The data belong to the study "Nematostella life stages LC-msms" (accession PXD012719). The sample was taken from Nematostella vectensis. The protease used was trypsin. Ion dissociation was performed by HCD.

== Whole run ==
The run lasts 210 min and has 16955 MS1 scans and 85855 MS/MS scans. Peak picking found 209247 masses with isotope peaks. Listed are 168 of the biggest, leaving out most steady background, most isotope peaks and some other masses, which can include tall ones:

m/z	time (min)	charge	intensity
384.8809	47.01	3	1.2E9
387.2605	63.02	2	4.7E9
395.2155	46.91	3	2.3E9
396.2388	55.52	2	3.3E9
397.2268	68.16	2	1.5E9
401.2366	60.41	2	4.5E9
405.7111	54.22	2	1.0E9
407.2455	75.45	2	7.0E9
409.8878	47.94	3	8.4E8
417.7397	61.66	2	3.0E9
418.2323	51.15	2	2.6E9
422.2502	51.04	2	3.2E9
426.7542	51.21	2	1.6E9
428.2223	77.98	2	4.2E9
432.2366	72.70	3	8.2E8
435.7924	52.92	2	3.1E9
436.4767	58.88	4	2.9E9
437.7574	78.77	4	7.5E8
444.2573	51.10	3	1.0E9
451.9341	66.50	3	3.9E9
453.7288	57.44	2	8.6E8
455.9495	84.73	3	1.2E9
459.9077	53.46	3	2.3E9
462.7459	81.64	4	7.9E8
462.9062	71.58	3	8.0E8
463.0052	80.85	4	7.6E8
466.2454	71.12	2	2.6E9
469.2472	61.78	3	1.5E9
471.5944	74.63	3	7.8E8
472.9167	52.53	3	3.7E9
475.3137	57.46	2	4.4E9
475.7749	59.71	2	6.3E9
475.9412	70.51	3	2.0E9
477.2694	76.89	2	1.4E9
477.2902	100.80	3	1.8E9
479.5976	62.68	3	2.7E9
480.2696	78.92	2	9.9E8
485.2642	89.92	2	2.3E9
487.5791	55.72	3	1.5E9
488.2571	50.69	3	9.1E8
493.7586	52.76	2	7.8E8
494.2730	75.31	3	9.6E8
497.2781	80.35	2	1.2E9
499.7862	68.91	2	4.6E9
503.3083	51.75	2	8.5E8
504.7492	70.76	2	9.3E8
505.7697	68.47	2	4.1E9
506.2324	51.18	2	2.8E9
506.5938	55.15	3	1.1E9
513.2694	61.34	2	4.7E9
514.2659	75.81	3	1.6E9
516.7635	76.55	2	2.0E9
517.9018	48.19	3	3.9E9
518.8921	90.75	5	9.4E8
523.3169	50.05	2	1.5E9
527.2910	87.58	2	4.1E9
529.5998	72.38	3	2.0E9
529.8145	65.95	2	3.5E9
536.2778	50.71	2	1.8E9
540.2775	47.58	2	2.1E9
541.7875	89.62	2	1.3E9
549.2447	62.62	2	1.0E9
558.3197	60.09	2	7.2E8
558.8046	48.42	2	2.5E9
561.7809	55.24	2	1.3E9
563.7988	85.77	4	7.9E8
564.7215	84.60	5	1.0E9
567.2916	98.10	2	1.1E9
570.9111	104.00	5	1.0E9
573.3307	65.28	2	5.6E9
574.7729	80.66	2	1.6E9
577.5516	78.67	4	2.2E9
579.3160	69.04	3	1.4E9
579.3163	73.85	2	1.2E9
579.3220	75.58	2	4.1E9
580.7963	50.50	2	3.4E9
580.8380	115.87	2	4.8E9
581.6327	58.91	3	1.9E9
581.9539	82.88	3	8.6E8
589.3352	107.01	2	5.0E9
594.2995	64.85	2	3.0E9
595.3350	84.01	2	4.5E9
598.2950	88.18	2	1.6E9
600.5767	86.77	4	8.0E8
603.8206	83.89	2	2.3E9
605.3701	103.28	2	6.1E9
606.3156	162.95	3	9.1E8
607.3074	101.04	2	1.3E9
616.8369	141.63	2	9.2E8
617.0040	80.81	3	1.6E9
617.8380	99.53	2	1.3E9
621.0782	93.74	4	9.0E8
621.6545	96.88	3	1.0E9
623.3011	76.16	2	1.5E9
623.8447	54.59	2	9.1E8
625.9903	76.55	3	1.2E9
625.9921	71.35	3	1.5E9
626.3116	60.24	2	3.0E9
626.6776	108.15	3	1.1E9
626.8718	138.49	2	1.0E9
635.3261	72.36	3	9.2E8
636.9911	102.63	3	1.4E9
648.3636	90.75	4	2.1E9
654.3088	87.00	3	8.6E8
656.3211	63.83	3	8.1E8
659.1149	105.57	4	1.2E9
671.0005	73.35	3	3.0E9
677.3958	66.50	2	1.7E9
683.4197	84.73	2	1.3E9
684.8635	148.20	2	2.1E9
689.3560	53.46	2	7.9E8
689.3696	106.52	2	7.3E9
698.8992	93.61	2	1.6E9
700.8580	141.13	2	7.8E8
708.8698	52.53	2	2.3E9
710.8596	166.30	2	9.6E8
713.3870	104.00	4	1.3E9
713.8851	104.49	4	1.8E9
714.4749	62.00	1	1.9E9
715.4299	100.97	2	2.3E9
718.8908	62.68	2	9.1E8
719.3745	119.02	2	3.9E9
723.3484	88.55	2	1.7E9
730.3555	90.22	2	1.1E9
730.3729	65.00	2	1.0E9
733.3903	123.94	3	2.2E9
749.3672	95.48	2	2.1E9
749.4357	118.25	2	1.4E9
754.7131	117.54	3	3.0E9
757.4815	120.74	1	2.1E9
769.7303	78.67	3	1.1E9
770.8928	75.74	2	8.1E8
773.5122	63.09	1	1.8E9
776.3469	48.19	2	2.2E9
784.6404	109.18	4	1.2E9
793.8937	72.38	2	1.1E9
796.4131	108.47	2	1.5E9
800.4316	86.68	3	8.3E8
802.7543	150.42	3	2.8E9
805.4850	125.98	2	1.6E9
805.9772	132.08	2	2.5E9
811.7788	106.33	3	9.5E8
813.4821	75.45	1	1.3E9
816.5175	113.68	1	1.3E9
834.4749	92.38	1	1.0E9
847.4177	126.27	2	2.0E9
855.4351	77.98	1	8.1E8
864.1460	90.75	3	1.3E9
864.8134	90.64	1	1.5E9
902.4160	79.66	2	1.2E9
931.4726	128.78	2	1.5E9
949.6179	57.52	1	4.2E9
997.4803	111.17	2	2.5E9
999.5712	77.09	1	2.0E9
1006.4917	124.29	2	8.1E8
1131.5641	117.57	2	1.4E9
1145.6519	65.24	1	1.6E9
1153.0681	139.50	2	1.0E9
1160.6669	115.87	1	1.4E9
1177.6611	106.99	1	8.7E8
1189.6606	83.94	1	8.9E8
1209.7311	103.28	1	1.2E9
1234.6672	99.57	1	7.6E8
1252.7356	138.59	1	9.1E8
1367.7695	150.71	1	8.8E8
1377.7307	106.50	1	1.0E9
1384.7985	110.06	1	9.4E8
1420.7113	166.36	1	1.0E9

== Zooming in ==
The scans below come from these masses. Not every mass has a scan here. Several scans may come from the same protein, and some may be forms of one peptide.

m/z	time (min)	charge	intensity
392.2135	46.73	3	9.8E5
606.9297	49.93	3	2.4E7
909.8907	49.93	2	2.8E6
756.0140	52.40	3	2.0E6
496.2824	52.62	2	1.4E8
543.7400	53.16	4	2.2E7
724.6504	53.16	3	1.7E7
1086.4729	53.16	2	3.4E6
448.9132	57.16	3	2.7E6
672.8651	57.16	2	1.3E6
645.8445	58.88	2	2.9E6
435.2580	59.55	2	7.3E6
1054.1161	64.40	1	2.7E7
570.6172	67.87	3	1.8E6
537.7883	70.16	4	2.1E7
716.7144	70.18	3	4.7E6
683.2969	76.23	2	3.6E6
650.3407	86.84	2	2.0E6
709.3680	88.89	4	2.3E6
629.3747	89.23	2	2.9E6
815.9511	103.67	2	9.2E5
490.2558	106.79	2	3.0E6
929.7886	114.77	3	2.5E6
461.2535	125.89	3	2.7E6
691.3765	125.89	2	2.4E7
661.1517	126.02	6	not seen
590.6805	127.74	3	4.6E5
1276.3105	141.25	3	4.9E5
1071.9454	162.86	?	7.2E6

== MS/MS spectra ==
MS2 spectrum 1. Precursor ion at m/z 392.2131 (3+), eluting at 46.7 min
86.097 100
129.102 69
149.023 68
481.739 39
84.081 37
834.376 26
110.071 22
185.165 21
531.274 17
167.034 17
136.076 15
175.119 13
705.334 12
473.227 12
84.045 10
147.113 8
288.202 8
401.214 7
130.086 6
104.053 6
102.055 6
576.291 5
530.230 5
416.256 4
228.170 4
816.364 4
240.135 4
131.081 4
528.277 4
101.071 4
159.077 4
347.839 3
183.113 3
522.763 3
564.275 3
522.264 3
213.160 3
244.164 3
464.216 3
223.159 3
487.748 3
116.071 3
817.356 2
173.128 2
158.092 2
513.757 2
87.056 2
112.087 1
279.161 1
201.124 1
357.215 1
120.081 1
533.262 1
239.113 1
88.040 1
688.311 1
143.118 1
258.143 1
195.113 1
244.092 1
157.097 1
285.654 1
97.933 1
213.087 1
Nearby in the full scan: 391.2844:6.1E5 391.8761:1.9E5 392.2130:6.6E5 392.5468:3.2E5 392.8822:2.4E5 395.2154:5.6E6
Match: LVKEEC[Carbamidomethyl]QLR
Conf.: very high
From: Uncharacterized protein (NEMVEDRAFT_v1g50857, A7SRZ4)
What each peak is: 175.119 (y1) | 288.202 (y2) | 576.291 (y4) | 705.334 (y5) | 834.376 (y6) | 481.739 (y7^2) | 531.274 (y8^2) | 213.160 (b2) | 158.092 (y1-17) | 688.311 (y5-17) | 816.364 (y6-18) | 817.356 (y6-17) | 473.227 (y7-17^2) | 522.264 (y8-18^2) | 522.763 (y8-17^2) | 185.165 (a2) | 228.170 (int(VK)) | 240.135 (int(KE-18)) | 258.143 (int(KE)) | 357.215 (int(VKE)) | 84.045 (imm E-18) | 84.081 (imm K-17) | 86.097 (imm L/I) | 101.071 (imm Q) | 102.055 (imm E) | 112.087 (imm R-17)

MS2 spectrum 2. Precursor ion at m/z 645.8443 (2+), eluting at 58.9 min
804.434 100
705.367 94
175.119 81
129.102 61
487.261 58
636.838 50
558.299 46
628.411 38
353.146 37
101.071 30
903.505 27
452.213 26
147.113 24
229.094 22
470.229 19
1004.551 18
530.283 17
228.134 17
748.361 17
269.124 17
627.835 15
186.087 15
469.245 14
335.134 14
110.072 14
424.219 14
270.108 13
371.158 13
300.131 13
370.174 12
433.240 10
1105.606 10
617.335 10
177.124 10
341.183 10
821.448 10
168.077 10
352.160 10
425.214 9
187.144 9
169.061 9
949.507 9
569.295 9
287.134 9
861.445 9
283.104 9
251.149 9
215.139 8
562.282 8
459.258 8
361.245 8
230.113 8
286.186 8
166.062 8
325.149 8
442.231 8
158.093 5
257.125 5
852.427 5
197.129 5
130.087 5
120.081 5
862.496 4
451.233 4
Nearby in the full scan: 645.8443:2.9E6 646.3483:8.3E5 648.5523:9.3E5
Match: QGTTVVFAPSQR
Conf.: very high
From: DNA polymerase alpha subunit B (NEMVEDRAFT_v1g166478, A7S4W9)
What each peak is: 175.119 (y1) | 487.261 (y4) | 558.299 (y5) | 705.367 (y6) | 903.505 (y8) | 1004.551 (y9) | 1105.606 (y10) | 186.087 (b2) | 287.134 (b3) | 168.077 (b2-18) | 169.061 (b2-17) | 269.124 (b3-18) | 270.108 (b3-17) | 370.174 (b4-18) | 371.158 (b4-17) | 469.245 (b5-18) | 470.229 (b5-17) | 569.295 (b6-17) | 101.071 (a1) | 158.093 (a2) | 636.838 (prec-18^2) | 120.081 (imm F)

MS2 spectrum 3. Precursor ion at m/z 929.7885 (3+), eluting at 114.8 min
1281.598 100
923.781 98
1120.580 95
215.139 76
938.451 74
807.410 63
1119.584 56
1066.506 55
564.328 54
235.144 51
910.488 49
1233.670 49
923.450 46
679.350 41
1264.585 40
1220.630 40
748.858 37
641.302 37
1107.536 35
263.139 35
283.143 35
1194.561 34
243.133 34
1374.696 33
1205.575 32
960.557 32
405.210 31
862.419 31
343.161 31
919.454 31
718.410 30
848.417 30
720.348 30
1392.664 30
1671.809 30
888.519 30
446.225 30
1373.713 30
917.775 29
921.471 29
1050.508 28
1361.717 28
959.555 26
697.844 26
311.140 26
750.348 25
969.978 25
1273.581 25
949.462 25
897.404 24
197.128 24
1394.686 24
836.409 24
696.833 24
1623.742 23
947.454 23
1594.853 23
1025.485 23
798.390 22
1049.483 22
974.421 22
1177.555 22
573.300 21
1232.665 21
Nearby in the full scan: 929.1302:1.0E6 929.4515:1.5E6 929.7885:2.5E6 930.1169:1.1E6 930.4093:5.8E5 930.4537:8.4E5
Match: ELSDKFQTTINDISQQMQDNFKR as its M+1 isotope
Conf.: very high
From: Uncharacterized protein (NEMVEDRAFT_v1g50857, A7SRZ4)
What each peak is: 564.328 (y4) | 679.350 (y5) | 807.410 (y6) | 938.451 (y7) | 1066.506 (y8) | 1194.561 (y9) | 1281.598 (y10) | 641.302 (y10^2) | 1394.686 (y11) | 697.844 (y11^2) | 1623.742 (y13) | 919.454 (y15^2) | 969.978 (y16^2) | 1107.536 (y18^2) | 243.133 (b2) | 720.348 (b6) | 848.417 (b7) | 949.462 (b8) | 1050.508 (b9) | 1392.664 (b12) | 696.833 (b12^2) | 1049.483 (y8-17) | 1264.585 (y10-17) | 1025.485 (y17-17^2) | 573.300 (b10-18^2) | 215.139 (a2) | 921.471 (a8) | 923.450 (prec-18^3) | 923.781 (prec-17^3) | 343.161 (int(IND))

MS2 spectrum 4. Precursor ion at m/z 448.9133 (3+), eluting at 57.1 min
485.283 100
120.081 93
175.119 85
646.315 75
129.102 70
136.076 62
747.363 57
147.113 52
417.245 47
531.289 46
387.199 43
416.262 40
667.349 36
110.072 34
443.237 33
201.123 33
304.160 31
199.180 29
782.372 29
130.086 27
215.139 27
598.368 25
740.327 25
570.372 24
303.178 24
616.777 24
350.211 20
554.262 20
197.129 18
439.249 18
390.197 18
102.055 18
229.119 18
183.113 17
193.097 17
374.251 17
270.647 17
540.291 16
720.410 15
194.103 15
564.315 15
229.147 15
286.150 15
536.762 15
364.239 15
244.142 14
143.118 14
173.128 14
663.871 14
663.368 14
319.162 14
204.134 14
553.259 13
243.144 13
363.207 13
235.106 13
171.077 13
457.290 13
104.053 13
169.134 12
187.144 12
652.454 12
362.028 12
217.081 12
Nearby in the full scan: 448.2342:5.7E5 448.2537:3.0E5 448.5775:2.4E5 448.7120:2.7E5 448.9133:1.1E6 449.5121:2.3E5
Match: SRLQITDDLQR
Conf.: very high
From: PPM-type phosphatase domain-containing protein (NEMVEDRAFT_v1g213347, A7SJS2)
What each peak is: 175.119 (y1) | 303.178 (y2) | 416.262 (y3) | 531.289 (y4) | 646.315 (y5) | 747.363 (y6) | 244.142 (b2) | 485.283 (b4) | 243.144 (b4^2) | 598.368 (b5) | 350.211 (b6^2) | 286.150 (y2-17) | 457.290 (a4) | 570.372 (a5) | 443.237 (prec-17^3)

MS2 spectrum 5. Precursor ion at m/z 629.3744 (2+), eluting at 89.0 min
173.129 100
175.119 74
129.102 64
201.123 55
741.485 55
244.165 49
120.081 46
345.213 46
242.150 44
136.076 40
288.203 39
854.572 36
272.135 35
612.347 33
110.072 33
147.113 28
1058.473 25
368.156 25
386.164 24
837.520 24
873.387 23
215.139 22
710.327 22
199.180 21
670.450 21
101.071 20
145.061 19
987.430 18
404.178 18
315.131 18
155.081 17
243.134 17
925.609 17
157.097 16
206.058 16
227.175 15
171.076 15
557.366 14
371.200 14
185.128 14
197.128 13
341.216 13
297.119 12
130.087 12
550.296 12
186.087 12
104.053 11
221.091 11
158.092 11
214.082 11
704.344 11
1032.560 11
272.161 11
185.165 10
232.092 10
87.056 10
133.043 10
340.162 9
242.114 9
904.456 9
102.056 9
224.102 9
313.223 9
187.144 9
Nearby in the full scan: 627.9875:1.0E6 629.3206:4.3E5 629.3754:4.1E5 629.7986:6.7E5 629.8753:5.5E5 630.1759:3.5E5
Match: SGSTAIALLVTPK
Conf.: very high
From: PPM-type phosphatase domain-containing protein (NEMVEDRAFT_v1g213347, A7SJS2)
What each peak is: 147.113 (y1) | 244.165 (y2) | 345.213 (y3) | 557.366 (y5) | 670.450 (y6) | 741.485 (y7) | 854.572 (y8) | 925.609 (y9) | 145.061 (b2) | 232.092 (b3) | 404.178 (b5) | 129.102 (y1-18) | 130.087 (y1-17) | 214.082 (b3-18) | 315.131 (b4-18) | 386.164 (b5-18)

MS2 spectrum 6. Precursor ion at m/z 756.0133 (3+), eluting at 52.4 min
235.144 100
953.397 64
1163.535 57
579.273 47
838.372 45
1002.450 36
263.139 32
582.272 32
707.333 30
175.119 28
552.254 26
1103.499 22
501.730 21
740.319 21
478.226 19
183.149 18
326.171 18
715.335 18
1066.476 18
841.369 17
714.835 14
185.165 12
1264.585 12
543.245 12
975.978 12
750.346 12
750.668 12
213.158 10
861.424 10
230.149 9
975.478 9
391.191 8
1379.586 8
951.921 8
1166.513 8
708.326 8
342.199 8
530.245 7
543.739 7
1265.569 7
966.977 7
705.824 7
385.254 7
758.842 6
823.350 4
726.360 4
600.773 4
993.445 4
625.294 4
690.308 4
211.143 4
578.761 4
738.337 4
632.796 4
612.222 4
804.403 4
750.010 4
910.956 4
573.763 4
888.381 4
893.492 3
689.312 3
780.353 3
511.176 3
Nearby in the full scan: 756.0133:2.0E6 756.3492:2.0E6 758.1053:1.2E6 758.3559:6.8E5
Match: YVTKEEHDTPLDMQTSTDR
Conf.: very high
From: 4Fe-4S ferredoxin-type domain-containing protein (NEMVEDRAFT_v1g111058, A7SAJ7)
What each peak is: 175.119 (y1) | 391.191 (y3) | 478.226 (y4) | 579.273 (y5) | 707.333 (y6) | 838.372 (y7) | 953.397 (y8) | 1066.476 (y9) | 1163.535 (y10) | 582.272 (y10^2) | 1264.585 (y11) | 632.796 (y11^2) | 690.308 (y12^2) | 758.842 (y13^2) | 951.921 (y16^2) | 263.139 (b2) | 1002.450 (b8) | 501.730 (b8^2) | 1103.499 (b9) | 552.254 (b9^2) | 600.773 (b10^2) | 714.835 (b12^2) | 780.353 (b13^2) | 573.763 (y10-17^2) | 993.445 (y17-18^2) | 543.245 (b9-18^2) | 543.739 (b9-17^2) | 705.824 (b12-18^2) | 235.144 (a2) | 750.010 (prec-18^3) | 750.346 (prec-17^3) | 183.149 (int(PL-28)) | 211.143 (int(PL)) | 230.149 (int(TK)) | 326.171 (int(PLD)) | 511.176 (int(EEHD)) | 715.335 (b12^2+i)

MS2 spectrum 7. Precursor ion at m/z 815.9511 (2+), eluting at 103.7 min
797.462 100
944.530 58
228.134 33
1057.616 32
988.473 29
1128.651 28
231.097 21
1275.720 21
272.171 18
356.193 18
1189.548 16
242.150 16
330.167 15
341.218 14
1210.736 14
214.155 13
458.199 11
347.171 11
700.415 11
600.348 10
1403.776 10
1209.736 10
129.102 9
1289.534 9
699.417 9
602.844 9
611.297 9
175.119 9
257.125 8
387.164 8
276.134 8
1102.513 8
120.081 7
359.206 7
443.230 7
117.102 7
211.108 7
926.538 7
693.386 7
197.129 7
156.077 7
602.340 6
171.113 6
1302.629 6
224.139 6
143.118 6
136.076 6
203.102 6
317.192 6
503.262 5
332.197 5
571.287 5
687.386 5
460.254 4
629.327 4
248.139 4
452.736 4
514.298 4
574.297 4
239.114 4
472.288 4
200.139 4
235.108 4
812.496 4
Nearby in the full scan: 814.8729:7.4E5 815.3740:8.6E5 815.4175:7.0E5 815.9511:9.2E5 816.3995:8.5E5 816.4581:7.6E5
Match: VQQFALFPGQVVAAR
Conf.: high
From: DNA polymerase alpha subunit B (NEMVEDRAFT_v1g166478, A7S4W9)
What each peak is: 175.119 (y1) | 317.192 (y3) | 700.415 (y7) | 797.462 (y8) | 944.530 (y9) | 1057.616 (y10) | 1128.651 (y11) | 1275.720 (y12) | 1403.776 (y13) | 228.134 (b2) | 356.193 (b3) | 503.262 (b4) | 574.297 (b5) | 687.386 (b6) | 211.108 (b2-17) | 200.139 (a2) | 143.118 (int(VA-28)) | 171.113 (int(VA)) | 242.150 (int(VAA)) | 248.139 (int(QF-28)) | 257.125 (int(QQ)) | 276.134 (int(QF)) | 332.197 (int(FAL)) | 341.218 (int(VVAA)) | 347.171 (int(QFA)) | 460.254 (int(QFAL)) | 120.081 (imm F)

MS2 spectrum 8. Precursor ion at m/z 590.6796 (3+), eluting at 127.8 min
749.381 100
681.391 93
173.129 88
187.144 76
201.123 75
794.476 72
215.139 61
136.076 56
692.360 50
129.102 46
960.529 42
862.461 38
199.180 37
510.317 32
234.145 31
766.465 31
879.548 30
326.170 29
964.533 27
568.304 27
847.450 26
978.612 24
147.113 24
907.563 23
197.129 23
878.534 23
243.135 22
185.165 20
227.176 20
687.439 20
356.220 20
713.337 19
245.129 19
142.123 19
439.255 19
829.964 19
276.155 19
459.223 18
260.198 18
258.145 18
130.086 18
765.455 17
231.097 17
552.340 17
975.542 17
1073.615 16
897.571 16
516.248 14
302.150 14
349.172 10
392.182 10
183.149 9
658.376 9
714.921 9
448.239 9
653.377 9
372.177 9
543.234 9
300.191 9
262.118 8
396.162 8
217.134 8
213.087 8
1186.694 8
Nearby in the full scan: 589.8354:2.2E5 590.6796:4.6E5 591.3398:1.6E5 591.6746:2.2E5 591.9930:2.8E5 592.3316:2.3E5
Match: NKPDLLILLGPFVDSK as its M+1 isotope
Conf.: very high
From: DNA polymerase alpha subunit B (NEMVEDRAFT_v1g166478, A7S4W9)
What each peak is: 147.113 (y1) | 234.145 (y2) | 349.172 (y3) | 448.239 (y4) | 692.360 (y6) | 749.381 (y7) | 862.461 (y8) | 975.542 (y9) | 568.304 (b5) | 681.391 (b6) | 794.476 (b7) | 907.563 (b8) | 129.102 (y1-18) | 130.086 (y1-17) | 302.150 (int(GPF)) | 326.170 (int(PDL)) | 439.255 (int(PDLL)) | 459.223 (int(PFVD)) | 552.340 (int(PDLLI))

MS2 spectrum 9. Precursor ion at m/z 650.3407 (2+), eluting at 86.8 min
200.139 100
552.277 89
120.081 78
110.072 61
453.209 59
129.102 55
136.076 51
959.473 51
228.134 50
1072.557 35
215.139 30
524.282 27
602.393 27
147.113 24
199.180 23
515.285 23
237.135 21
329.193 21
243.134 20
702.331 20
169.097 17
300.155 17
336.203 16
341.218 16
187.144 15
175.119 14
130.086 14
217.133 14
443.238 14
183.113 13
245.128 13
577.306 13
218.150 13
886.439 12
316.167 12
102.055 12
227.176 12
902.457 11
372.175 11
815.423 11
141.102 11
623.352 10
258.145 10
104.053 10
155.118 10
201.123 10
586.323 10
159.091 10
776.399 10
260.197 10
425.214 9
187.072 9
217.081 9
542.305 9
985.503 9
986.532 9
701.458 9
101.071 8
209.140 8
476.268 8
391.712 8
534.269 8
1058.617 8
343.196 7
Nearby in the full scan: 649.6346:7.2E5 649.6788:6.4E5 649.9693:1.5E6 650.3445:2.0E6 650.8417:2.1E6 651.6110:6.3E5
Match: NILGSLC[Carbamidomethyl]VNPGR
Conf.: high
From: DNA polymerase alpha subunit B (NEMVEDRAFT_v1g166478, A7S4W9)
What each peak is: 175.119 (y1) | 329.193 (y3) | 443.238 (y4) | 542.305 (y5) | 702.331 (y6) | 815.423 (y7) | 902.457 (y8) | 959.473 (y9) | 1072.557 (y10) | 228.134 (b2) | 341.218 (b3) | 200.139 (a2) | 258.145 (int(LGS))

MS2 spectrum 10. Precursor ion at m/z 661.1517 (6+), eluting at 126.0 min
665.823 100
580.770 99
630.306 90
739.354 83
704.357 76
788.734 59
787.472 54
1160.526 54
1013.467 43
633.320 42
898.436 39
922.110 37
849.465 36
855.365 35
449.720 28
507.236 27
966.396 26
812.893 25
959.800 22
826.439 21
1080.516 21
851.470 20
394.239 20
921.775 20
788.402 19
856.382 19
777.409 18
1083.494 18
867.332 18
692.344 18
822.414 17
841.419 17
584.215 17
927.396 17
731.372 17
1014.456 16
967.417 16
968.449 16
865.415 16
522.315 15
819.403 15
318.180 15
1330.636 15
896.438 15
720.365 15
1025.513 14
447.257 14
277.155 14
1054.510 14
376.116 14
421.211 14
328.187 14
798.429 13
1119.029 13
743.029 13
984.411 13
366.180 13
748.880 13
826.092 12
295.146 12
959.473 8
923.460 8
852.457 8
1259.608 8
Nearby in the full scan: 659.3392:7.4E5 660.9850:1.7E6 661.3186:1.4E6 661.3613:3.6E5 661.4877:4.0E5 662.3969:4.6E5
Match: VEMEDAHTAVIGLSDHLKDWSFFAVFDGHAGENVSK as its M+3 isotope
Conf.: high
From: PPM-type phosphatase domain-containing protein (NEMVEDRAFT_v1g213347, A7SJS2)
What each peak is: 447.257 (y4) | 633.320 (y6) | 704.357 (y7) | 841.419 (y8) | 421.211 (y8^2) | 898.436 (y9) | 449.720 (y9^2) | 1013.467 (y10) | 507.236 (y10^2) | 1160.526 (y11) | 580.770 (y11^2) | 1259.608 (y12) | 630.306 (y12^2) | 1330.636 (y13) | 665.823 (y13^2) | 739.354 (y14^2) | 812.893 (y15^2) | 921.775 (y25^3) | 959.473 (y26^3) | 984.411 (b9) | 1119.029 (y20-17^2) | 966.396 (b9-18) | 295.146 (int(FF)) | 318.180 (int(FAV)) | 366.180 (int(DHL)) | 376.116 (int(MED)) | 922.110 (y25^3+i) | 959.800 (y26^3+i)

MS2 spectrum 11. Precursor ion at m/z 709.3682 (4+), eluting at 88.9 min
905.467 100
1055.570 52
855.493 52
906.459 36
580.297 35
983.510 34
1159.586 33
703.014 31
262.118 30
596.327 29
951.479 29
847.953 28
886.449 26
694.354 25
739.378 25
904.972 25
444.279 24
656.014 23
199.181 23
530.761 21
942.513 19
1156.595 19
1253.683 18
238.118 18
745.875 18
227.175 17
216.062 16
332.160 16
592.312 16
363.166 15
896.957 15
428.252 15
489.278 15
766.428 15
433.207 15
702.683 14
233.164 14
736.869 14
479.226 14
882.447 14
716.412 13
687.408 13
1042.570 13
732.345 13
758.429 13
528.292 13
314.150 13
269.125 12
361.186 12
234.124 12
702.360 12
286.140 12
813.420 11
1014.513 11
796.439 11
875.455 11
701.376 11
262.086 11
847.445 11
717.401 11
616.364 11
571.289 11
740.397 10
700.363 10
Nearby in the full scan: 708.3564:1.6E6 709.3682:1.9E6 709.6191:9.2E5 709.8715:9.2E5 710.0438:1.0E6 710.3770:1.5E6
Match: HTSVSHTPGGVVPFSPASFSPAAATPSLK
Conf.: high
From: DNA polymerase alpha subunit B (NEMVEDRAFT_v1g166478, A7S4W9)
What each peak is: 444.279 (y4) | 616.364 (y6) | 687.408 (y7) | 758.429 (y8) | 855.493 (y9) | 428.252 (y9^2) | 942.513 (y10) | 530.761 (b11^2) | 1159.586 (b12) | 580.297 (b12^2) | 702.360 (b14^2) | 745.875 (b15^2) | 732.345 (b7-18) | 571.289 (b12-18^2) | 736.869 (b15-18^2) | 286.140 (int(TPS)) | 314.150 (int(PFS-18)) | 332.160 (int(PFS))

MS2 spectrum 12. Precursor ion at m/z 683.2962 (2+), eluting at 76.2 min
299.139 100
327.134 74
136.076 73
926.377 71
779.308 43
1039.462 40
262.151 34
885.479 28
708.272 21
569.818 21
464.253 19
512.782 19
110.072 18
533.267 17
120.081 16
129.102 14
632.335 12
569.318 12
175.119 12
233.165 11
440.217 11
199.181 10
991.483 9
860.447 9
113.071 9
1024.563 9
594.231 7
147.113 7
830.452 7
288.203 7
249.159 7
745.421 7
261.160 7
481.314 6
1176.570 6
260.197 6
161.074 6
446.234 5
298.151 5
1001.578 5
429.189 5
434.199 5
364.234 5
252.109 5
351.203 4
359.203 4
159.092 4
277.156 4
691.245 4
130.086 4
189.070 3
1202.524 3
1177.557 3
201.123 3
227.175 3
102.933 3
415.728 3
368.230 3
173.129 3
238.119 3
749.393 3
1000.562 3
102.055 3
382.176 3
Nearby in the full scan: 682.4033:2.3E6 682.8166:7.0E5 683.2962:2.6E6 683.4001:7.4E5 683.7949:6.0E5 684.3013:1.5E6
Match: YYIFANC[Carbamidomethyl]GDSR
Conf.: very high
From: PPM-type phosphatase domain-containing protein (NEMVEDRAFT_v1g213347, A7SJS2)
What each peak is: 175.119 (y1) | 262.151 (y2) | 434.199 (y4) | 594.231 (y5) | 708.272 (y6) | 779.308 (y7) | 926.377 (y8) | 1039.462 (y9) | 1202.524 (y10) | 327.134 (b2) | 440.217 (b3) | 691.245 (y6-17) | 299.139 (a2) | 233.165 (int(IF-28)) | 249.159 (int(YI-28)) | 261.160 (int(IF)) | 277.156 (int(YI)) | 120.081 (imm F) | 136.076 (imm Y)

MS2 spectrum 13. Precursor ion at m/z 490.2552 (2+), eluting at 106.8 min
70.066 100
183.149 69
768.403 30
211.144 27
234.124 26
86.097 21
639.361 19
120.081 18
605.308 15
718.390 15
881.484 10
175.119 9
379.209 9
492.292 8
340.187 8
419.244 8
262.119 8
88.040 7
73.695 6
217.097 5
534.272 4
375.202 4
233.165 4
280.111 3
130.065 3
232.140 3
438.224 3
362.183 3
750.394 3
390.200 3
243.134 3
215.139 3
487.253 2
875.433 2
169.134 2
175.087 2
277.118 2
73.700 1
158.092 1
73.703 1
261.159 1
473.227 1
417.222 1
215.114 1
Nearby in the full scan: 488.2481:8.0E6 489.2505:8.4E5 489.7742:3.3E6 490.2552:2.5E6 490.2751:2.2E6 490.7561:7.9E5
Match: NFLADMLR
Conf.: very high
From: ShKT domain-containing protein (NEMVEDRAFT_v1g241092, A7RW24)
What each peak is: 175.119 (y1) | 419.244 (y3) | 534.272 (y4) | 605.308 (y5) | 718.390 (y6) | 262.119 (b2) | 375.202 (b3) | 158.092 (y1-17) | 234.124 (a2) | 86.097 (imm L/I) | 88.040 (imm D) | 120.081 (imm F)
Probable co-eluting peptide: PLEFLFGR, charge 2, m/z 489.78; its peaks: 211.144 (b2) | 232.140 (y2) | 340.187 (b3) | 379.209 (y3) | 487.253 (b4) | 492.292 (y4) | 639.361 (y5) | 768.403 (y6) | 881.484 (y7)

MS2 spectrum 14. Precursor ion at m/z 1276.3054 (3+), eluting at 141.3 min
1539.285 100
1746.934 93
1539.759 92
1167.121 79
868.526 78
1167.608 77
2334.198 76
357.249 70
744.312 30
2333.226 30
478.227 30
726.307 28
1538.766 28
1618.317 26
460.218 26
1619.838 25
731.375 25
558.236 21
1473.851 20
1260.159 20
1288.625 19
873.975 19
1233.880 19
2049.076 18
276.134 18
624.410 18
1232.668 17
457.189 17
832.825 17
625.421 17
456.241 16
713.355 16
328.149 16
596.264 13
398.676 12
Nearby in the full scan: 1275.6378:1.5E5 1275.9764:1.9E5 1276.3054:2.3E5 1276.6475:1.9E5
Match: TFQTLGTPTEETWPGMTSLPDYVEFKPFPGIPLK as its M+2 isotope
Conf.: low
From: Cyclin-dependent kinase 7 (NEMVEDRAFT_v1g130552, A7ST16), if the peptide is right
What each peak is: 357.249 (y3) | 624.410 (y6) | 868.526 (y8) | 1746.934 (y15) | 873.975 (y15^2) | 2333.226 (y21) | 1167.121 (y21^2) | 1260.159 (y22^2) | 1538.766 (y27^2) | 478.227 (b4) | 460.218 (b4-18) | 731.375 (b7-18) | 1288.625 (b12-18) | 276.134 (int(FQ)) | 328.149 (int(PTE)) | 457.189 (int(PTEE)) | 558.236 (int(PTEET))

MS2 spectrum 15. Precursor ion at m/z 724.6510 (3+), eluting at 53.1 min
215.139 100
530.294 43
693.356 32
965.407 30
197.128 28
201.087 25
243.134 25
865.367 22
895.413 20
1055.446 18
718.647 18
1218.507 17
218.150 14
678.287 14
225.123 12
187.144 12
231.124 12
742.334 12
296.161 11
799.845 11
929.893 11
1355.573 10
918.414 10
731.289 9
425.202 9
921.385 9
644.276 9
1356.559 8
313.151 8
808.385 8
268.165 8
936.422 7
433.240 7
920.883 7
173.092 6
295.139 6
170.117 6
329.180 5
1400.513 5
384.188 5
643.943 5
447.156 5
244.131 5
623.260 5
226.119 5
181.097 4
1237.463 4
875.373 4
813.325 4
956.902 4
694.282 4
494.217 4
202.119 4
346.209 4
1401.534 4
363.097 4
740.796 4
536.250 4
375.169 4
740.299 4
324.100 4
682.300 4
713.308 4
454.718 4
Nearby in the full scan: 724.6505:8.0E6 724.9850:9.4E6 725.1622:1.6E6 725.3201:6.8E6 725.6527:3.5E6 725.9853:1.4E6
Match: ELAEMDKHYC[Carbamidomethyl]SDYPSQAK
Conf.: very high
From: ShKT domain-containing protein (NEMVEDRAFT_v1g241092, A7RW24)
What each peak is: 218.150 (y2) | 346.209 (y3) | 433.240 (y4) | 530.294 (y5) | 693.356 (y6) | 808.385 (y7) | 895.413 (y8) | 1055.446 (y9) | 1218.507 (y10) | 1355.573 (y11) | 678.287 (y11^2) | 742.334 (y12^2) | 799.845 (y13^2) | 865.367 (y14^2) | 929.893 (y15^2) | 965.407 (y16^2) | 643.943 (y16^3) | 243.134 (b2) | 740.299 (b12^2) | 329.180 (y3-17) | 920.883 (y15-18^2) | 921.385 (y15-17^2) | 956.902 (y16-17^2) | 225.123 (b2-18) | 296.161 (b3-18) | 425.202 (b4-18) | 936.422 (b8-18) | 731.289 (b12-18^2) | 215.139 (a2) | 718.647 (prec-18^3) | 173.092 (int(AE-28)) | 201.087 (int(AE)) | 244.131 (int(DK)) | 295.139 (int(PSQ-18)) | 313.151 (int(PSQ)) | 324.100 (int(YC[Carbamidomethyl])) | 363.097 (int(C[Carbamidomethyl]SD)) | 375.169 (int(MDK)) | 384.188 (int(PSQA)) | 447.156 (int(AEMD)) | 644.276 (y16^3+i) | 740.796 (b12^2+i)

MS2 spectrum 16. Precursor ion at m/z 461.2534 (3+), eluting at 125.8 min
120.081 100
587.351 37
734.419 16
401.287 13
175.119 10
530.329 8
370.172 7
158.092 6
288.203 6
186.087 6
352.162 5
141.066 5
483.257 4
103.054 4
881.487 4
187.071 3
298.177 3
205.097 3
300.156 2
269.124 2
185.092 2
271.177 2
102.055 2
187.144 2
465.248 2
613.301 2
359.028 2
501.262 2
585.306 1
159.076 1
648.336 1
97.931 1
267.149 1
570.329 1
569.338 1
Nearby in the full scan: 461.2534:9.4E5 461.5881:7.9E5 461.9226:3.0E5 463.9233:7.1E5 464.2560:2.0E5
Match: NATTLFFGELLR
Conf.: very high
From: 4Fe-4S ferredoxin-type domain-containing protein (NEMVEDRAFT_v1g111058, A7SAJ7)
What each peak is: 175.119 (y1) | 288.203 (y2) | 401.287 (y3) | 530.329 (y4) | 587.351 (y5) | 734.419 (y6) | 881.487 (y7) | 186.087 (b2) | 501.262 (b5) | 648.336 (b6) | 271.177 (y2-17) | 569.338 (y5-18) | 570.329 (y5-17) | 269.124 (b3-18) | 370.172 (b4-18) | 483.257 (b5-18) | 158.092 (a2) | 159.076 (int(GE-28)) | 187.071 (int(GE)) | 205.097 (int(FG)) | 300.156 (int(GEL)) | 465.248 (int(LFFG)) | 102.055 (imm E) | 120.081 (imm F)

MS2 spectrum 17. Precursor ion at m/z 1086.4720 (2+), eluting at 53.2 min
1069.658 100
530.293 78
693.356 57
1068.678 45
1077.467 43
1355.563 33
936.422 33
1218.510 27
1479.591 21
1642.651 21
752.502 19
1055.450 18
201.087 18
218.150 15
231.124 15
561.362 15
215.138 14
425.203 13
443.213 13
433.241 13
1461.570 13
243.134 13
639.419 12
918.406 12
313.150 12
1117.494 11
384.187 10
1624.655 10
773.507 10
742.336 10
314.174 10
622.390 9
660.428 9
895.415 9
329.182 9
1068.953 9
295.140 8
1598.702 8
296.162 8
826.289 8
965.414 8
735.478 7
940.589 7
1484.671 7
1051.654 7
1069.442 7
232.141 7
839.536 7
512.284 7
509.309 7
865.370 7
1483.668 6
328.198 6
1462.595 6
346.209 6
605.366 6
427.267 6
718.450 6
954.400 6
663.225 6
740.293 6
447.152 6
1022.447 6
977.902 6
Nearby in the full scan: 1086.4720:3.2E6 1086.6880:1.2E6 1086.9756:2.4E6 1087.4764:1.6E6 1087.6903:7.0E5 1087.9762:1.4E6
Same neutral mass as scan 15, at another charge and at about the same time. Shared peaks include that scan's y6, y8, y9, y10, y11, y12^2, y14^2 and y16^2.
Match: ELAEMDKHYC[Carbamidomethyl]SDYPSQAK
Conf.: very high
From: ShKT domain-containing protein (NEMVEDRAFT_v1g241092, A7RW24)
What each peak is: 218.150 (y2) | 346.209 (y3) | 433.241 (y4) | 530.293 (y5) | 693.356 (y6) | 895.415 (y8) | 1055.450 (y9) | 1218.510 (y10) | 1355.563 (y11) | 1483.668 (y12) | 742.336 (y12^2) | 1598.702 (y13) | 865.370 (y14^2) | 965.414 (y16^2) | 243.134 (b2) | 314.174 (b3) | 443.213 (b4) | 1117.494 (b9) | 1479.591 (b12) | 740.293 (b12^2) | 1642.651 (b13) | 977.902 (b16^2) | 328.198 (y3-18) | 329.182 (y3-17) | 512.284 (y5-18) | 296.162 (b3-18) | 425.203 (b4-18) | 936.422 (b8-18) | 1461.570 (b12-18) | 1624.655 (b13-18) | 215.138 (a2) | 1077.467 (prec-18^2) | 201.087 (int(AE)) | 295.140 (int(PSQ-18)) | 313.150 (int(PSQ)) | 384.187 (int(PSQA)) | 447.152 (int(AEMD)) | 1484.671 (y12+i)

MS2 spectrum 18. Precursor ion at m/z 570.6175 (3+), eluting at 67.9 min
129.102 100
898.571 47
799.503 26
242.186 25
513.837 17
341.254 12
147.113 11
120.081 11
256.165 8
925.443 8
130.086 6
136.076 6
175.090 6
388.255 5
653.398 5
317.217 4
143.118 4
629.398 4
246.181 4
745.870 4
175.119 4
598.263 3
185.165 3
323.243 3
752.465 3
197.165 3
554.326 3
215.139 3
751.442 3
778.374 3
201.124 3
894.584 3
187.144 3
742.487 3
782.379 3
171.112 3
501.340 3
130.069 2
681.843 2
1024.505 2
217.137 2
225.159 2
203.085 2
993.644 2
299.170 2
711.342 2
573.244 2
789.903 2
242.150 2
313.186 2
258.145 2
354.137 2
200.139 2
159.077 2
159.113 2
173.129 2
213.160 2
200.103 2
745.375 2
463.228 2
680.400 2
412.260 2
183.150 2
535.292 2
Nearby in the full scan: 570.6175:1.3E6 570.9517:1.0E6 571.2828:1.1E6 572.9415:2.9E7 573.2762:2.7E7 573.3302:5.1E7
Match: MAQQNLVFNEMKEK
Conf.: very high
From: Uncharacterized protein (NEMVEDRAFT_v1g50857, A7SRZ4)
What each peak is: 147.113 (y1) | 535.292 (y4) | 778.374 (y6) | 925.443 (y7) | 463.228 (y7^2) | 1024.505 (y8) | 789.903 (y13^2) | 203.085 (b2) | 573.244 (b5) | 782.379 (b13^2) | 129.102 (y1-18) | 130.086 (y1-17) | 258.145 (y2-18) | 130.069 (y2-17^2) | 681.843 (y11-17^2) | 745.375 (y12-18^2) | 745.870 (y12-17^2) | 175.090 (a2) | 120.081 (imm F)

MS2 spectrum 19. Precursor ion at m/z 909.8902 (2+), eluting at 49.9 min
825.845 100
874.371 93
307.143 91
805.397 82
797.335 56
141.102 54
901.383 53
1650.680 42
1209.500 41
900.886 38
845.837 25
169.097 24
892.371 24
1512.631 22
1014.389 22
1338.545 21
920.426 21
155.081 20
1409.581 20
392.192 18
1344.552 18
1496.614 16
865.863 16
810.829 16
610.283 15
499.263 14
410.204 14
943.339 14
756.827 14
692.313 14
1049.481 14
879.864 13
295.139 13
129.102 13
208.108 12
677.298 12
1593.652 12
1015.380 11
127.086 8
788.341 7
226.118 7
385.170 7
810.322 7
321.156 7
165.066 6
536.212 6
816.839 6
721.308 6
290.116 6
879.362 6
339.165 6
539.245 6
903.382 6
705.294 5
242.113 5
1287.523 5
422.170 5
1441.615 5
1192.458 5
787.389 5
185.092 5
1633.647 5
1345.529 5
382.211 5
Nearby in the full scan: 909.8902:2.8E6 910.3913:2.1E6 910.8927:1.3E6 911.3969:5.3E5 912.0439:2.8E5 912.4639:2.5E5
Match: APGPSAEC[Carbamidomethyl]EDLRNDC[Carbamidomethyl]K
Conf.: very high
From: ShKT domain-containing protein (NEMVEDRAFT_v1g241092, A7RW24)
What each peak is: 307.143 (y2) | 422.170 (y3) | 536.212 (y4) | 692.313 (y5) | 805.397 (y6) | 920.426 (y7) | 1209.500 (y9) | 1338.545 (y10) | 1409.581 (y11) | 705.294 (y11^2) | 1496.614 (y12) | 1593.652 (y13) | 797.335 (y13^2) | 1650.680 (y14) | 825.845 (y14^2) | 874.371 (y15^2) | 169.097 (b2) | 226.118 (b3) | 410.204 (b5) | 610.283 (b7) | 1014.389 (b10) | 1512.631 (b14) | 756.827 (b14^2) | 129.102 (y1-18) | 290.116 (y2-17) | 787.389 (y6-18) | 1192.458 (y9-17) | 1633.647 (y14-17) | 816.839 (y14-18^2) | 865.863 (y15-17^2) | 208.108 (b3-18) | 392.192 (b5-18) | 141.102 (a2) | 382.211 (a5) | 900.886 (prec-18^2) | 901.383 (prec-17^2) | 127.086 (int(PG-28)) | 155.081 (int(PG)) | 185.092 (int(PS)) | 242.113 (int(GPS)) | 339.165 (int(PGPS)) | 385.170 (int(PSAE)) | 499.263 (int(DLRN)) | 539.245 (int(PGPSAE))

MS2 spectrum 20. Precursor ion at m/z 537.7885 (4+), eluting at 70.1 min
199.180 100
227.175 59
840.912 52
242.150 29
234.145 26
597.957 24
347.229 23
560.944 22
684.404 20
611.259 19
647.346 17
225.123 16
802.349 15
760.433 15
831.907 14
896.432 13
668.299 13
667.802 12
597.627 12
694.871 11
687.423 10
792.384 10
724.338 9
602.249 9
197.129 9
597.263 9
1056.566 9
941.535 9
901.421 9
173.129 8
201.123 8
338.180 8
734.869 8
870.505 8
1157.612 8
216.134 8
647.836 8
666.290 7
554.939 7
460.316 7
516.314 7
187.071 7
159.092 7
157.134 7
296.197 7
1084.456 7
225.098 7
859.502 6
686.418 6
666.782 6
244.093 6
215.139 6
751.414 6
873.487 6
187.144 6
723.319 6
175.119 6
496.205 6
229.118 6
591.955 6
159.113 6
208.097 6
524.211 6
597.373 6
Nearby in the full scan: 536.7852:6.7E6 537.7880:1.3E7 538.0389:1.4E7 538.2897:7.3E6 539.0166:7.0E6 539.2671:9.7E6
Match: ILIQPDSSHTDASVSHIISK
Conf.: very high
From: DNA polymerase alpha subunit B (NEMVEDRAFT_v1g166478, A7S4W9)
What each peak is: 234.145 (y2) | 347.229 (y3) | 460.316 (y4) | 597.373 (y5) | 684.404 (y6) | 870.505 (y8) | 941.535 (y9) | 1056.566 (y10) | 1157.612 (y11) | 647.836 (y12^2) | 734.869 (y14^2) | 792.384 (y15^2) | 840.912 (y16^2) | 560.944 (y16^3) | 227.175 (b2) | 216.134 (y2-18) | 831.907 (y16-18^2) | 896.432 (y17-17^2) | 199.180 (a2) | 173.129 (int(IS-28)) | 187.071 (int(DA)) | 201.123 (int(IS)) | 225.098 (int(SH)) | 242.150 (int(IQ)) | 338.180 (int(SHI)) | 524.211 (int(PDSSH))

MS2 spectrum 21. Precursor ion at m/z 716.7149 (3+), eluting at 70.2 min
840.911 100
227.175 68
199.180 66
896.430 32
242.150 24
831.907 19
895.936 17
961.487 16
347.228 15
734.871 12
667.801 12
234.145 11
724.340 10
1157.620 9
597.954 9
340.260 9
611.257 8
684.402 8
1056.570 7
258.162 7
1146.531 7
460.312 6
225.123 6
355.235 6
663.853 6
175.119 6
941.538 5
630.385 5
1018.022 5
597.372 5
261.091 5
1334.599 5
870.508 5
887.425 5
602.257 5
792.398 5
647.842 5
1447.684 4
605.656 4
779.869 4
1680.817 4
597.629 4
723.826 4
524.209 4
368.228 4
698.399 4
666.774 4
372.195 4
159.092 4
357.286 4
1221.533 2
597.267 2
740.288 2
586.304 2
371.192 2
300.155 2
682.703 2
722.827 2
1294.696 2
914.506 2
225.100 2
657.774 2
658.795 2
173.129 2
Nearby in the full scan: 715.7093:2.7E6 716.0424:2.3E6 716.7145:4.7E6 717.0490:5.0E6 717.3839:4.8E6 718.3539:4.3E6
The same neutral mass as scan 20, in a different charge state and at about the same time. The peaks in common include that scan's y6, y8, y9, y10, y11, y12^2, y14^2 and y16^2.
Match: ILIQPDSSHTDASVSHIISK
Conf.: very high
From: DNA polymerase alpha subunit B (NEMVEDRAFT_v1g166478, A7S4W9)
What each peak is: 234.145 (y2) | 347.228 (y3) | 460.312 (y4) | 597.372 (y5) | 684.402 (y6) | 870.508 (y8) | 941.538 (y9) | 1056.570 (y10) | 1157.620 (y11) | 647.842 (y12^2) | 734.871 (y14^2) | 1680.817 (y16) | 840.911 (y16^2) | 961.487 (y18^2) | 1018.022 (y19^2) | 227.175 (b2) | 340.260 (b3) | 831.907 (y16-18^2) | 895.936 (y17-18^2) | 896.430 (y17-17^2) | 199.180 (a2) | 225.100 (int(SH)) | 242.150 (int(IQ)) | 355.235 (int(LIQ)) | 524.209 (int(PDSSH))

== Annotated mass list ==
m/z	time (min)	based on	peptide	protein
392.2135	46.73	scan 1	LVKEEC[Carbamidomethyl]QLR	Uncharacterized protein (A7SRZ4)
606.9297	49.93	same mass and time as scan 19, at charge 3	APGPSAEC[Carbamidomethyl]EDLRNDC[Carbamidomethyl]K	ShKT domain-containing protein (A7RW24)
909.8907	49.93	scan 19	APGPSAEC[Carbamidomethyl]EDLRNDC[Carbamidomethyl]K	ShKT domain-containing protein (A7RW24)
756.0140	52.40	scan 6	YVTKEEHDTPLDMQTSTDR	4Fe-4S ferredoxin-type domain-containing protein (A7SAJ7)
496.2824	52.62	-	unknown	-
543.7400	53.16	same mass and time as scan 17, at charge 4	ELAEMDKHYC[Carbamidomethyl]SDYPSQAK	ShKT domain-containing protein (A7RW24)
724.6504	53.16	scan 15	ELAEMDKHYC[Carbamidomethyl]SDYPSQAK	ShKT domain-containing protein (A7RW24)
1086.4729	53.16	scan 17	ELAEMDKHYC[Carbamidomethyl]SDYPSQAK	ShKT domain-containing protein (A7RW24)
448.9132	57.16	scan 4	SRLQITDDLQR	PPM-type phosphatase domain-containing protein (A7SJS2)
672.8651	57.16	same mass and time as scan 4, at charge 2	SRLQITDDLQR	PPM-type phosphatase domain-containing protein (A7SJS2)
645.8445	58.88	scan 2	QGTTVVFAPSQR	DNA polymerase alpha subunit B (A7S4W9)
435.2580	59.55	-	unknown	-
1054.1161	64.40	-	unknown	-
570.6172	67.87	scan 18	MAQQNLVFNEMKEK	Uncharacterized protein (A7SRZ4)
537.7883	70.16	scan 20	ILIQPDSSHTDASVSHIISK	DNA polymerase alpha subunit B (A7S4W9)
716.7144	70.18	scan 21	ILIQPDSSHTDASVSHIISK	DNA polymerase alpha subunit B (A7S4W9)
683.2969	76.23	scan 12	YYIFANC[Carbamidomethyl]GDSR	PPM-type phosphatase domain-containing protein (A7SJS2)
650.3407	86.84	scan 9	NILGSLC[Carbamidomethyl]VNPGR	DNA polymerase alpha subunit B (A7S4W9)
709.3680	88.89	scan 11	HTSVSHTPGGVVPFSPASFSPAAATPSLK	DNA polymerase alpha subunit B (A7S4W9)
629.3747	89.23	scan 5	SGSTAIALLVTPK	PPM-type phosphatase domain-containing protein (A7SJS2)
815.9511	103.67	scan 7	VQQFALFPGQVVAAR	DNA polymerase alpha subunit B (A7S4W9)
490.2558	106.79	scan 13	NFLADMLR	ShKT domain-containing protein (A7RW24)
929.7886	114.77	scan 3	ELSDKFQTTINDISQQMQDNFKR as its M+1 isotope	Uncharacterized protein (A7SRZ4)
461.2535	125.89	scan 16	NATTLFFGELLR	4Fe-4S ferredoxin-type domain-containing protein (A7SAJ7)
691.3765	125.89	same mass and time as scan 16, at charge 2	NATTLFFGELLR	4Fe-4S ferredoxin-type domain-containing protein (A7SAJ7)
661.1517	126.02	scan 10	VEMEDAHTAVIGLSDHLKDWSFFAVFDGHAGENVSK as its M+3 isotope	PPM-type phosphatase domain-containing protein (A7SJS2)
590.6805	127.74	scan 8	NKPDLLILLGPFVDSK as its M+1 isotope	DNA polymerase alpha subunit B (A7S4W9)
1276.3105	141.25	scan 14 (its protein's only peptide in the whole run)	TFQTLGTPTEETWPGMTSLPDYVEFKPFPGIPLK as its M+2 isotope (uncertain)	Cyclin-dependent kinase 7 (A7ST16), if the peptide is right (rests on one peptide)
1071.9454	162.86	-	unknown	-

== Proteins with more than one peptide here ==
- Scans 1, 3 and 18: 3 peptides of Uncharacterized protein (NEMVEDRAFT_v1g50857, A7SRZ4). These scans cover residues 36-44, 54-76 and 123-136 of its 260 residues.
- Scans 2, 7, 8, 9, 11, 20 and 21: 6 peptides of DNA polymerase alpha subunit B (NEMVEDRAFT_v1g166478, A7S4W9). These scans cover residues 134-162, 293-307, 377-392, 423-434, 556-567 and 580-599 of its 607 residues.
- Scans 4, 5, 10 and 12: 4 peptides of PPM-type phosphatase domain-containing protein (NEMVEDRAFT_v1g213347, A7SJS2). These scans cover residues 34-69, 129-152 and 259-269 of its 358 residues.
- Scans 6 and 16: 2 peptides of 4Fe-4S ferredoxin-type domain-containing protein (NEMVEDRAFT_v1g111058, A7SAJ7). These scans cover residues 8-38 of its 182 residues.
- Scans 13, 15, 17 and 19: 3 peptides of ShKT domain-containing protein (NEMVEDRAFT_v1g241092, A7RW24). These scans cover residues 4-11, 43-60 and 77-92 of its 131 residues.